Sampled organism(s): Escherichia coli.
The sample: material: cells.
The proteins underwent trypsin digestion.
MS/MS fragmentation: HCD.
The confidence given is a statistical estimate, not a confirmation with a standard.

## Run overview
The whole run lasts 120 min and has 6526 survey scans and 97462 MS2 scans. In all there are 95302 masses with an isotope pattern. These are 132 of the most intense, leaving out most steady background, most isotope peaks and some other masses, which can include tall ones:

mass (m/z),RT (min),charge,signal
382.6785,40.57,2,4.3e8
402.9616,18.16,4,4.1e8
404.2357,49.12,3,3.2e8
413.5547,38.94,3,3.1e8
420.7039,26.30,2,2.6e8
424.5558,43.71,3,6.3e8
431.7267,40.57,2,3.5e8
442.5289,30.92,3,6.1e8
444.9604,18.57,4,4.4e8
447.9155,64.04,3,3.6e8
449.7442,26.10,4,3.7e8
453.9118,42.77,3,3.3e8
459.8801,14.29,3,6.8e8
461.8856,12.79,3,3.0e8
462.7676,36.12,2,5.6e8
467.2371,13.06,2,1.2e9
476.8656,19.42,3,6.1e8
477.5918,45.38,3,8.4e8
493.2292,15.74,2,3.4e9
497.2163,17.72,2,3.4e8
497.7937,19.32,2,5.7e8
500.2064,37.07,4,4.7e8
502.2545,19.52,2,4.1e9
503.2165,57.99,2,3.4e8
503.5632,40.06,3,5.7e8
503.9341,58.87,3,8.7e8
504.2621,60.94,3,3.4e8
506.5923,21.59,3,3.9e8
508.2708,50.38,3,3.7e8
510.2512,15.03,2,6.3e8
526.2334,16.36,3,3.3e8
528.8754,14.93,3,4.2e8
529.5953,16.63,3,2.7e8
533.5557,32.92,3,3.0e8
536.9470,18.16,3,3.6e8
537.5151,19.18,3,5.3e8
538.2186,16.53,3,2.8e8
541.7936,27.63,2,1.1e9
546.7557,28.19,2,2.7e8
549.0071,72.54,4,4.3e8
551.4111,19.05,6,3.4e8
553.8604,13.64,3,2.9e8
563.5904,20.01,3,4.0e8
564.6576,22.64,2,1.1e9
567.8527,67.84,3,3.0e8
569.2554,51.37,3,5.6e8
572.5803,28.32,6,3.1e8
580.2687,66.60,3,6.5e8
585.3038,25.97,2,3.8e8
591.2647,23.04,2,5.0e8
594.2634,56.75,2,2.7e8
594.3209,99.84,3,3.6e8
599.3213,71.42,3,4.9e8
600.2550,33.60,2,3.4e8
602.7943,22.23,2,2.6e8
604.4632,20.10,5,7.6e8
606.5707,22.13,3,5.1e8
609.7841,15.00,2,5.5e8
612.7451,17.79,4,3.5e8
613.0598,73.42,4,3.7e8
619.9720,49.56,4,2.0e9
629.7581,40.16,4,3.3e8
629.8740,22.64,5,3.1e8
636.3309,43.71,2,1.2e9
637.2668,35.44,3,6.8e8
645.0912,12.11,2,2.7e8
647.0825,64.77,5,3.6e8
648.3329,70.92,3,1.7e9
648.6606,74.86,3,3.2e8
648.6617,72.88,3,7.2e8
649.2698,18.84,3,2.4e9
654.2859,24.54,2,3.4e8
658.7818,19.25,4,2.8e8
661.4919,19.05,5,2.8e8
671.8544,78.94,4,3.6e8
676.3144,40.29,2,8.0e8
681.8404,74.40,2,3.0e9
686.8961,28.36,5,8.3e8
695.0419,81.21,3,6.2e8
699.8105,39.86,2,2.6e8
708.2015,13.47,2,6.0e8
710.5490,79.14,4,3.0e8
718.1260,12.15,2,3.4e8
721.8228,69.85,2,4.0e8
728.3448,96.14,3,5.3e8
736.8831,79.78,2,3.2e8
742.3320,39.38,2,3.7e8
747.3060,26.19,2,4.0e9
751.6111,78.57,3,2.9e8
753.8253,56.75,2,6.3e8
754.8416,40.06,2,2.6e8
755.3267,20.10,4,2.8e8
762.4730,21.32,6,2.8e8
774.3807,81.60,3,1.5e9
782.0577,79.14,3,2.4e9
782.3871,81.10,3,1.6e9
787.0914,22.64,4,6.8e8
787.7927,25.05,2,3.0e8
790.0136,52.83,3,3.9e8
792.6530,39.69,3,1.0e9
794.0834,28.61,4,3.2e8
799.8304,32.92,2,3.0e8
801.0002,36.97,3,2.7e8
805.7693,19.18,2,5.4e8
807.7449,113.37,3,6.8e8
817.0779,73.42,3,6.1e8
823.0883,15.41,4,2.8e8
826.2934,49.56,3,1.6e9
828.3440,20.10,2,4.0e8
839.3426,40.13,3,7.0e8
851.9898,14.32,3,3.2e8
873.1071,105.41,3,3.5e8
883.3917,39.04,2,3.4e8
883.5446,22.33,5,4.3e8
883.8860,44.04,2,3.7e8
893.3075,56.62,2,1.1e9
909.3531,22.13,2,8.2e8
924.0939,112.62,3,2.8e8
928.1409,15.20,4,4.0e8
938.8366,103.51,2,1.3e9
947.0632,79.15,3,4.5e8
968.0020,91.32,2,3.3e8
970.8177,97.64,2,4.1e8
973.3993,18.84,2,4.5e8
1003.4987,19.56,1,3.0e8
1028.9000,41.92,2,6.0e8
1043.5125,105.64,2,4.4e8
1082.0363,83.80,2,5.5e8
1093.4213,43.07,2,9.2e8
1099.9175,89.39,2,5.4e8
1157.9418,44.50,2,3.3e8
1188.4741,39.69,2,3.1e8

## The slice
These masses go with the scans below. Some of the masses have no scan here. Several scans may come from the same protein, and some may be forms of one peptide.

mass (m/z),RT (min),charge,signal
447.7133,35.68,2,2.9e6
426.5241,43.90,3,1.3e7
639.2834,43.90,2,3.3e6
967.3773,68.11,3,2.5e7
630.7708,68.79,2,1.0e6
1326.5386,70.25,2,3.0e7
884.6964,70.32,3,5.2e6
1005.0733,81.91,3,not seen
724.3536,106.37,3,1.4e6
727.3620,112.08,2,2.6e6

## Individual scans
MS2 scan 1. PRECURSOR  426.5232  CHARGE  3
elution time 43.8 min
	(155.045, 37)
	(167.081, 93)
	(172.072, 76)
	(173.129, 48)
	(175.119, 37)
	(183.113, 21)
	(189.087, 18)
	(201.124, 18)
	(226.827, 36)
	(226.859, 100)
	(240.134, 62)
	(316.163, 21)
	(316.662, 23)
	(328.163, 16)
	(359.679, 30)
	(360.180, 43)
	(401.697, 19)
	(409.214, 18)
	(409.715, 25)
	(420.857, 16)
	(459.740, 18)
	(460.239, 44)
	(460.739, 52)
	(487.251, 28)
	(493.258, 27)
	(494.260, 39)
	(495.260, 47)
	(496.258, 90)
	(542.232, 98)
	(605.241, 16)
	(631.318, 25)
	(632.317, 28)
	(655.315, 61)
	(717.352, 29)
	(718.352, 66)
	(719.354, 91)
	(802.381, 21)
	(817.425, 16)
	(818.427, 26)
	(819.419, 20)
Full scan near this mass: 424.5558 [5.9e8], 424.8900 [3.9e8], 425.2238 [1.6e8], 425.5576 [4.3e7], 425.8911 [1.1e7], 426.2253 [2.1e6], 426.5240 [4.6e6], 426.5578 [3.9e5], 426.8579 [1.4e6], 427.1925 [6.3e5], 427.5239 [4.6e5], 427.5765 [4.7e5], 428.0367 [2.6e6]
Candidate: QMDTFIDHDR (90%)
Source protein: Ribonucleoside-diphosphate reductase 1 subunit alpha (nrdA, P00452)
Peak annotations: [(542.232, "y4"), (655.315, "y5"), (175.119, "y1"), (802.381, "y6"), (401.697, "y6^2"), (328.163, "y5^2"), (605.241, "b5-18")]

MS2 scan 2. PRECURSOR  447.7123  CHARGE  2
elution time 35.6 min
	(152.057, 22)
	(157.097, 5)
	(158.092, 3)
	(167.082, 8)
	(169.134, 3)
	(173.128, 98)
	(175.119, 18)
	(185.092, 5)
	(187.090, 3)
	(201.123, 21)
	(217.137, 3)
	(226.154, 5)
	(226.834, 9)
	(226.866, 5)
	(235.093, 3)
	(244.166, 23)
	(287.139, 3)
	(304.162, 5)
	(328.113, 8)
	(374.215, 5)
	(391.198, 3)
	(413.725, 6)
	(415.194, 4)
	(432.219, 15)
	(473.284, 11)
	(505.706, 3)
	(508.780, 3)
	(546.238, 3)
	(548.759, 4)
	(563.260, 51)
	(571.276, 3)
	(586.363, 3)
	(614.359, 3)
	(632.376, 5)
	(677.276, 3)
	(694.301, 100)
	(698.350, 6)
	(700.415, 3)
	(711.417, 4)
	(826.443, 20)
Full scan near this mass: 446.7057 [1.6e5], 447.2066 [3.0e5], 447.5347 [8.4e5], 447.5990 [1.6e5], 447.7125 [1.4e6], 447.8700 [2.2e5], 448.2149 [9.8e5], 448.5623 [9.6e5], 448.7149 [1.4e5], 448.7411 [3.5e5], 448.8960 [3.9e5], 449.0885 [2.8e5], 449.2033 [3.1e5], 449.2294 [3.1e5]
Candidate: SLMMQER (99%)
Source protein: Ribonucleoside-diphosphate reductase 1 subunit alpha (nrdA, P00452)
Peak annotations: [(694.301, "y5"), (173.128, "a2"), (563.260, "y4"), (201.123, "b2"), (175.119, "y1"), (432.219, "y3"), (304.162, "y2"), (415.194, "y3-17"), (287.139, "y2-17"), (158.092, "y1-17"), (546.238, "y4-17"), (677.276, "y5-17")]

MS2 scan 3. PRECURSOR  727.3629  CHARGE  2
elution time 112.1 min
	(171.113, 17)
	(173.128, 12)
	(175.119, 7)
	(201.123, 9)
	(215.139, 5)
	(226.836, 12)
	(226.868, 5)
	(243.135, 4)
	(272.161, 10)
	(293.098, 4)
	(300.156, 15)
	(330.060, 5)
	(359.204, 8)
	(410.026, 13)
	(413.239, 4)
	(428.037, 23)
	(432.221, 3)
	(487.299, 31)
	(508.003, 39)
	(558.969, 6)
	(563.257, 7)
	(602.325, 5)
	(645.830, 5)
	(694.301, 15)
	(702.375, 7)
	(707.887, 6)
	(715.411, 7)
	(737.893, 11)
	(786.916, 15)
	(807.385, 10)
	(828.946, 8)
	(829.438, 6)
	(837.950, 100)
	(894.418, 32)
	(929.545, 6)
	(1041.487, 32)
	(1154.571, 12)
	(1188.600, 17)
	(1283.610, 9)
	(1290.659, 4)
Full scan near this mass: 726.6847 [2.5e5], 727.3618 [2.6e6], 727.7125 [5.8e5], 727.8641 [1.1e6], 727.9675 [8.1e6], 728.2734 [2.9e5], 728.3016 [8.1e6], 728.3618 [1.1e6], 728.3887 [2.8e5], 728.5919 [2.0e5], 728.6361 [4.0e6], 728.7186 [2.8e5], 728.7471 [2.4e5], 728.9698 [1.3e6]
Compared with scan 2, the neutral mass is about 559.30 Da heavier. The peaks in common include that scan's y1, y3, y4 and y5.
Candidate: AVELFSLMMQER (99%)
Source protein: Ribonucleoside-diphosphate reductase 1 subunit alpha (nrdA, P00452)
Peak annotations: [(1041.487, "y8"), (894.418, "y7"), (171.113, "b2"), (300.156, "b3"), (694.301, "y5"), (1154.571, "y9"), (807.385, "y6"), (272.161, "a3"), (1283.610, "y10"), (175.119, "y1"), (563.257, "y4"), (413.239, "b4"), (432.221, "y3")]

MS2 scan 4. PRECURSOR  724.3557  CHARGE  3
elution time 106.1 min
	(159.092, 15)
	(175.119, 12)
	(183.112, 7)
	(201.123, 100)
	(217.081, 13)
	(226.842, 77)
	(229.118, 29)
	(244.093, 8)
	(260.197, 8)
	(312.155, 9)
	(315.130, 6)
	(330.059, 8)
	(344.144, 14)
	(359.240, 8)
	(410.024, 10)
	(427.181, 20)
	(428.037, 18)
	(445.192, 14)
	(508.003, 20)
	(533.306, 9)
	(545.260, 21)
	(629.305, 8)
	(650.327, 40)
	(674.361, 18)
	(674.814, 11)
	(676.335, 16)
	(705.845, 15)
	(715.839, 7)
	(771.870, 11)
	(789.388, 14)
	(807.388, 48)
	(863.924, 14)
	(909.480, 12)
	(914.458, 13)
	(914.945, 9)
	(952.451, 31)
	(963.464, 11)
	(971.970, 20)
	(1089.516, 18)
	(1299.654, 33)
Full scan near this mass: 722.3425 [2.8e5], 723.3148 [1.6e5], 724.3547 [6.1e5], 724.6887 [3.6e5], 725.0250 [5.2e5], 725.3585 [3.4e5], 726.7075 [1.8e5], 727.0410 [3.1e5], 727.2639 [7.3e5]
Candidate: DLDTIANEPLHYDWEALR (99%)
Source protein: Ribonucleoside-diphosphate reductase 1 subunit alpha (nrdA, P00452)
Peak annotations: [(201.123, "a2"), (807.388, "y13^2"), (650.327, "y10^2"), (1299.654, "y10"), (952.451, "y7"), (229.118, "b2"), (545.260, "y8^2"), (427.181, "b4-18"), (971.970, "y16^2"), (1089.516, "y8"), (674.361, "y5"), (159.092, "imm W"), (705.845, "y11-18^2"), (445.192, "b4"), (344.144, "b3"), (863.924, "y14^2"), (789.388, "y6"), (217.081, "internal DT"), (914.458, "y15^2"), (175.119, "y1"), (771.870, "y12^2"), (963.464, "y16-17^2"), (629.305, "b6"), (244.093, "internal NE"), (359.240, "y3"), (315.130, "internal ANE")]

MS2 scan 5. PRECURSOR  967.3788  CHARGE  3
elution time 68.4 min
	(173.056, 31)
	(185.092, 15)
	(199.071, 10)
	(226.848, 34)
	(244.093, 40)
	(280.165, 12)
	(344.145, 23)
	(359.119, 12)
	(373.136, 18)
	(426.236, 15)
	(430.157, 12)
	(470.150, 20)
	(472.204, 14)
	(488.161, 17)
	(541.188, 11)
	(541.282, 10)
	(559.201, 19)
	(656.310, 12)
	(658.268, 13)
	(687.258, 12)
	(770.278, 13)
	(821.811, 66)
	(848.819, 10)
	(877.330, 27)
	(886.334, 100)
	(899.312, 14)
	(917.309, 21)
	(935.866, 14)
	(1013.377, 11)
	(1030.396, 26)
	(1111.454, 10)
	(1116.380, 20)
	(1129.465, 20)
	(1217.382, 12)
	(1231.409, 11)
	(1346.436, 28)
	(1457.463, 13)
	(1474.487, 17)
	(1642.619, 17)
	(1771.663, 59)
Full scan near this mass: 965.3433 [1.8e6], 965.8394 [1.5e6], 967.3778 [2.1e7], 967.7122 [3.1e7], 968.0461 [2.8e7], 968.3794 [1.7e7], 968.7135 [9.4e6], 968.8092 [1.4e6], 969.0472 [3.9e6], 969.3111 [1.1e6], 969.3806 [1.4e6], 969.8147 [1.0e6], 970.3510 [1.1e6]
Candidate: DGAEDAQDDLVPSIQDDGC(+57.02)ESGAC(+305.07)K (85%)
Source protein: Ribonucleoside-diphosphate reductase 1 subunit alpha (nrdA, P00452)
Peak annotations: [(886.334, "y14^2"), (1771.663, "y14"), (244.093, "b3"), (173.056, "b2"), (1346.436, "y10"), (877.330, "y14-18^2"), (1030.396, "b10"), (344.145, "internal DDL"), (917.309, "b9"), (470.150, "b5-18"), (1116.380, "y8"), (1129.465, "b11"), (559.201, "b6"), (373.136, "b4"), (1474.487, "y11"), (488.161, "b5"), (426.236, "internal PSIQ"), (185.092, "internal PS"), (935.866, "y15^2"), (472.204, "internal QDDL"), (899.312, "y6"), (1457.463, "y11-17"), (770.278, "y5"), (430.157, "internal DAQD"), (687.258, "b7"), (359.119, "internal QDD"), (1013.377, "b10-17"), (1231.409, "y9"), (541.188, "b6-18"), (1111.454, "b11-18")]

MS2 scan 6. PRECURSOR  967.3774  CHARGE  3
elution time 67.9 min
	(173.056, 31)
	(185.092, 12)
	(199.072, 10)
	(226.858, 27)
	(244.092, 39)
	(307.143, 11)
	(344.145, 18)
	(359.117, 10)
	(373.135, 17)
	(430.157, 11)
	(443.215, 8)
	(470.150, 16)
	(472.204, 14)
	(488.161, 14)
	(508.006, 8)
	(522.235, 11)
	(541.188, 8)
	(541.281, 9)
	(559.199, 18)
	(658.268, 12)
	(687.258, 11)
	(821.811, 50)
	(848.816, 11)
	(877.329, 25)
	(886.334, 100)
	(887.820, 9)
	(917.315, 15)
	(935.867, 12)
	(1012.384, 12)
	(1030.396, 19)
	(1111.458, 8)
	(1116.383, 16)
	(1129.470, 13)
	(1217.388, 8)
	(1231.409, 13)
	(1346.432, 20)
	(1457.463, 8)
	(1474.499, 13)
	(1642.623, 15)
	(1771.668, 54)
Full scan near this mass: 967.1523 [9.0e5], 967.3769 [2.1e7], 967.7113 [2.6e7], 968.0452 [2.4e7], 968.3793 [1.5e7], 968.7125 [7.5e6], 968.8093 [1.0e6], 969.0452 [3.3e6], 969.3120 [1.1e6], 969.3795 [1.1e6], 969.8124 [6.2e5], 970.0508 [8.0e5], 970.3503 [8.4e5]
The same precursor as scan 5. A modification may sit on another residue here, which would move the fragments between the two sites. The peaks in common include that scan's b11, y8, y9, y10, y11, y14, y14^2 and y15^2.
Candidate: DGAEDAQDDLVPSIQDDGC(+305.07)ESGAC(+57.02)K (85%)
Source protein: Ribonucleoside-diphosphate reductase 1 subunit alpha (nrdA, P00452)
Peak annotations: [(886.334, "y14^2"), (1771.668, "y14"), (244.092, "b3"), (173.056, "b2"), (877.329, "y14-18^2"), (1346.432, "y10"), (1030.396, "b10"), (344.145, "internal DDL"), (559.199, "b6"), (373.135, "b4"), (1116.383, "y8"), (470.150, "b5-18"), (917.315, "b9"), (488.161, "b5"), (472.204, "internal QDDL"), (1474.499, "y11"), (1231.409, "y9"), (1129.470, "b11"), (185.092, "internal PS"), (935.867, "y15^2"), (1012.384, "b10-18"), (687.258, "b7"), (430.157, "internal DAQD"), (522.235, "y5"), (307.143, "y2"), (1457.463, "y11-17"), (541.188, "b6-18"), (443.215, "internal DDLV"), (1111.458, "b11-18")]

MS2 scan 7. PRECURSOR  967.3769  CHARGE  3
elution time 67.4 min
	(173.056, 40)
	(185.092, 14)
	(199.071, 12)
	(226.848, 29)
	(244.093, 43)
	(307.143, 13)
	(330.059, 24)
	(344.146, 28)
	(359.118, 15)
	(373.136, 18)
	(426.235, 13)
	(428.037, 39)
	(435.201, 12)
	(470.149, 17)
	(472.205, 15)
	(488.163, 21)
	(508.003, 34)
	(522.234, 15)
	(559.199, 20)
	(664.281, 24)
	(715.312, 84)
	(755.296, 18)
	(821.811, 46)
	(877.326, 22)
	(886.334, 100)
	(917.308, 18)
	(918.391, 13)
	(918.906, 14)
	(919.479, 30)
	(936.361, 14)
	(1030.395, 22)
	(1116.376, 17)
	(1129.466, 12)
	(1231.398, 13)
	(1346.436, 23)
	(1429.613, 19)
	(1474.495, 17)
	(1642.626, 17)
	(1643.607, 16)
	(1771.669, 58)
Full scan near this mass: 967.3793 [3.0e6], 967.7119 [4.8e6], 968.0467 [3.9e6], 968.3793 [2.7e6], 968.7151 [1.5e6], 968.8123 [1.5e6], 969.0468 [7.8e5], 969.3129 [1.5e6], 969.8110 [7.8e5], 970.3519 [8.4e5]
The same precursor as scan 6. Recurring here: scan 6's y2, y5, y8, y9, y10, y11, y14 and y14^2.
Candidate: DGAEDAQDDLVPSIQDDGC(+305.07)ESGAC(+57.02)K (85%)
Source protein: Ribonucleoside-diphosphate reductase 1 subunit alpha (nrdA, P00452)
Peak annotations: [(886.334, "y14^2"), (1771.669, "y14"), (244.093, "b3"), (173.056, "b2"), (344.146, "internal DDL"), (1346.436, "y10"), (1030.395, "b10"), (877.326, "y14-18^2"), (488.163, "b5"), (559.199, "b6"), (373.136, "b4"), (917.308, "b9"), (1474.495, "y11"), (1116.376, "y8"), (470.149, "b5-18"), (522.234, "y5"), (359.118, "internal QDD"), (472.205, "internal QDDL"), (185.092, "internal PS"), (1231.398, "y9"), (307.143, "y2"), (426.235, "internal PSIQ"), (435.201, "y4"), (1129.466, "b11")]

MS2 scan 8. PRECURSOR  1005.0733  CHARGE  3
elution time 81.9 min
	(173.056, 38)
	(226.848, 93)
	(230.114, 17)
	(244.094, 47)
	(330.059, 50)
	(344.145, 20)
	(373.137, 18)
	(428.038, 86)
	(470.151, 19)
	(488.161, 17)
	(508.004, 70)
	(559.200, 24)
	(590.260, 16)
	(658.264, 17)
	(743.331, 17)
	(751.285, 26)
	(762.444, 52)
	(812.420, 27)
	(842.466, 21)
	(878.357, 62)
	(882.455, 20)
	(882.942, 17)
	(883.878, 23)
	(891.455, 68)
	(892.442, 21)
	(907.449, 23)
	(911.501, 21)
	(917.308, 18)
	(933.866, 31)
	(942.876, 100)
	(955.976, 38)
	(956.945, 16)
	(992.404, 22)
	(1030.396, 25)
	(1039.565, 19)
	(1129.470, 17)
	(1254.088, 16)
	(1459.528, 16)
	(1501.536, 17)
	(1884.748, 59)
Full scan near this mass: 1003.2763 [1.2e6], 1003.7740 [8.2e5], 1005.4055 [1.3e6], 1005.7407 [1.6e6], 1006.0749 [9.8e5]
Candidate: DGAEDAQDDLVPSIQDDGC(+57.02)ESGAC(+305.07)KI (35%)
Source protein: Ribonucleoside-diphosphate reductase 1 subunit alpha (nrdA, P00452), if the peptide is right
Peak annotations: [(942.876, "y15^2"), (1884.748, "y15"), (244.094, "b3"), (173.056, "b2"), (933.866, "y15-18^2"), (1030.396, "b10"), (559.200, "b6"), (992.404, "y16^2"), (344.145, "internal DDL"), (470.151, "b5-18"), (917.308, "b9"), (373.137, "b4"), (488.161, "b5"), (1129.470, "b11"), (1459.528, "y11")]

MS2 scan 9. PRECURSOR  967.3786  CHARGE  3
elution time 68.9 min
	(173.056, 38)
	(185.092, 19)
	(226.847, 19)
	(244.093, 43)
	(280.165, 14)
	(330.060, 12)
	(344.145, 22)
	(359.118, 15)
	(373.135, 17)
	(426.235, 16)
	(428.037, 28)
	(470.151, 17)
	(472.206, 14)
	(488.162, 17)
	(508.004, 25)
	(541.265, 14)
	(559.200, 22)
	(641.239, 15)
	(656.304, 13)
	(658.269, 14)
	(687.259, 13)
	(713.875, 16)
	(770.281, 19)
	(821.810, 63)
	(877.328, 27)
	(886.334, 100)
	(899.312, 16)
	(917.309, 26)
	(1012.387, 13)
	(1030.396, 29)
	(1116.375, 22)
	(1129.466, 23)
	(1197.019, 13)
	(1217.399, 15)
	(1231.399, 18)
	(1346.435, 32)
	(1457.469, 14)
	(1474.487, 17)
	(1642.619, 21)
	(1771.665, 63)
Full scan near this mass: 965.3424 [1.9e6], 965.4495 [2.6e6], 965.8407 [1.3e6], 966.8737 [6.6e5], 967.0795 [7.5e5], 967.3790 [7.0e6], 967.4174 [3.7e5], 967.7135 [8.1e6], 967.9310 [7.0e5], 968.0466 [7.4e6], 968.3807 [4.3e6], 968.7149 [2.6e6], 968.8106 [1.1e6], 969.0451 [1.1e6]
The same precursor as scan 5. The peaks in common include scan 5's b11, y5, y8, y9, y10, y11, y14 and y14^2.
Candidate: DGAEDAQDDLVPSIQDDGC(+57.02)ESGAC(+305.07)K (85%)
Source protein: Ribonucleoside-diphosphate reductase 1 subunit alpha (nrdA, P00452)
Peak annotations: [(886.334, "y14^2"), (1771.665, "y14"), (244.093, "b3"), (173.056, "b2"), (1346.435, "y10"), (1030.396, "b10"), (877.328, "y14-18^2"), (917.309, "b9"), (1129.466, "b11"), (1116.375, "y8"), (344.145, "internal DDL"), (559.200, "b6"), (770.281, "y5"), (185.092, "internal PS"), (1231.399, "y9"), (470.151, "b5-18"), (1474.487, "y11"), (488.162, "b5"), (373.135, "b4"), (426.235, "internal PSIQ"), (359.118, "internal QDD"), (1457.469, "y11-17"), (472.206, "internal QDDL"), (541.265, "internal PSIQD"), (1012.387, "b10-18"), (687.259, "b7")]

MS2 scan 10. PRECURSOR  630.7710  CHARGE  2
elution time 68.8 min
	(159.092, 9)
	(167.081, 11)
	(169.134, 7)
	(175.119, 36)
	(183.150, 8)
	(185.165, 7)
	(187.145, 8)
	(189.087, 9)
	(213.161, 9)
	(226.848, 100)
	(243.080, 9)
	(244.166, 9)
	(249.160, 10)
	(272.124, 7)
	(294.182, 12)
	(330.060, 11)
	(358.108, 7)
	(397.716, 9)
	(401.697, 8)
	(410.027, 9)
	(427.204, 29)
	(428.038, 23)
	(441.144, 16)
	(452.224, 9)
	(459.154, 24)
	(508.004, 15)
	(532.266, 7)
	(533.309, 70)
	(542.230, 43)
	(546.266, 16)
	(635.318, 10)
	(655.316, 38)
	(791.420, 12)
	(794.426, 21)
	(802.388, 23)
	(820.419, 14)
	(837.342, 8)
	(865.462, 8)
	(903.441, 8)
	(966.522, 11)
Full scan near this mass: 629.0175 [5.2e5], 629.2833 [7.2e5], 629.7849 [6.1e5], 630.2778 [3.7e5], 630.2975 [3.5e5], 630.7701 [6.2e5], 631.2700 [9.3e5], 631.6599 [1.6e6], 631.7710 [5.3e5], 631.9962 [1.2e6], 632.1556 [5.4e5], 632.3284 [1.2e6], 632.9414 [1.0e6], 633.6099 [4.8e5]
Compared with scan 1, this peptide measures about 17.02 Da lighter. Recurring here: scan 1's y1, y4, y5, y6 and y6^2.
Candidate: (-17.03)-QMDTFIDHDR (99%)
Source protein: Ribonucleoside-diphosphate reductase 1 subunit alpha (nrdA, P00452)
Peak annotations: [(542.230, "y4"), (655.316, "y5"), (175.119, "y1"), (427.204, "y3"), (459.154, "b4"), (802.388, "y6"), (441.144, "b4-18"), (452.224, "y7^2"), (243.080, "b2"), (903.441, "y7"), (401.697, "y6^2"), (358.108, "b3")]

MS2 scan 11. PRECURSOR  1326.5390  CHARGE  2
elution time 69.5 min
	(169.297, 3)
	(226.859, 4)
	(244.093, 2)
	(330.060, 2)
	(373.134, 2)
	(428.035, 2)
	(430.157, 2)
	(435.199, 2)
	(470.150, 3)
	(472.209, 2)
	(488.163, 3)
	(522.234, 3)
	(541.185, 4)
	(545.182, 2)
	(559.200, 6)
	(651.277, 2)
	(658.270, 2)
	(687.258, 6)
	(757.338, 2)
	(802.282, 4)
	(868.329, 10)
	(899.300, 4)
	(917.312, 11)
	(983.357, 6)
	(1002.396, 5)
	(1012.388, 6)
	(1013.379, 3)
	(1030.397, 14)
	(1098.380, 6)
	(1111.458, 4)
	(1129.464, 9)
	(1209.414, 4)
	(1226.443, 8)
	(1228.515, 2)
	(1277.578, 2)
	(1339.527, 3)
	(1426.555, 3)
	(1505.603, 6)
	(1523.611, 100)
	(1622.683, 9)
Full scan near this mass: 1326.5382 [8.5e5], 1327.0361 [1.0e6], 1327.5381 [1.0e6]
Against scan 7, this peptide measures about 248.05 Da lighter. The peaks in common include scan 7's b4, b5, b6, b9, b10, b11, y4 and y5. Shifted by that mass: scan 7's y8 to 868.329, y9 to 983.357, y10 to 1098.380, y11 to 1226.443, y14 to 1523.611.
Candidate: DGAEDAQDDLVPSIQDDGC(+57.02)ESGAC(+57.02)K (99%)
Source protein: Ribonucleoside-diphosphate reductase 1 subunit alpha (nrdA, P00452)
Peak annotations: [(1523.611, "y14"), (1030.397, "b10"), (917.312, "b9"), (868.329, "y8"), (1622.683, "y15"), (1129.464, "b11"), (1226.443, "y11"), (559.200, "b6"), (687.258, "b7"), (1505.603, "y14-18"), (1012.388, "b10-18"), (1098.380, "y10"), (983.357, "y9"), (1002.396, "a10"), (541.185, "b6-18"), (802.282, "b8"), (899.300, "b9-18"), (1111.458, "b11-18"), (1209.414, "y11-17"), (1013.379, "b10-17"), (488.163, "b5"), (522.234, "y5"), (1426.555, "y13"), (470.150, "b5-18"), (1339.527, "y12"), (651.277, "y6"), (430.157, "internal DAQD"), (244.093, "b3"), (435.199, "y4"), (373.134, "b4")]

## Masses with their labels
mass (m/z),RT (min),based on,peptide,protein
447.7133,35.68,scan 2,SLMMQER,nrdA
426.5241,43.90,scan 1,QMDTFIDHDR,nrdA
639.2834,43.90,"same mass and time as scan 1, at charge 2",QMDTFIDHDR,nrdA
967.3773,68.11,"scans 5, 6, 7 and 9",DGAEDAQDDLVPSIQDDGC(+305.07)ESGAC(+57.02)K,nrdA
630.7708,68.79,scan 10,(-17.03)-QMDTFIDHDR,nrdA
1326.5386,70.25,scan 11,DGAEDAQDDLVPSIQDDGC(+57.02)ESGAC(+57.02)K,nrdA
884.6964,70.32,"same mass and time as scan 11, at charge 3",DGAEDAQDDLVPSIQDDGC(+57.02)ESGAC(+57.02)K,nrdA
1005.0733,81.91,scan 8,DGAEDAQDDLVPSIQDDGC(+57.02)ESGAC(+305.07)KI (only a guess),"nrdA, if the peptide is right"
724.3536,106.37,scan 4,DLDTIANEPLHYDWEALR,nrdA
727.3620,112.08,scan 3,AVELFSLMMQER,nrdA

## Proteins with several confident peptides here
- Scans 1, 2, 3, 4, 5, 6, 7, 9, 10 and 11: 5 peptides of Ribonucleoside-diphosphate reductase 1 subunit alpha (nrdA, P00452). These scans cover residues 130-139, 395-406, 586-603 and 736-760 of its 761 residues. Scan 8 may belong here too.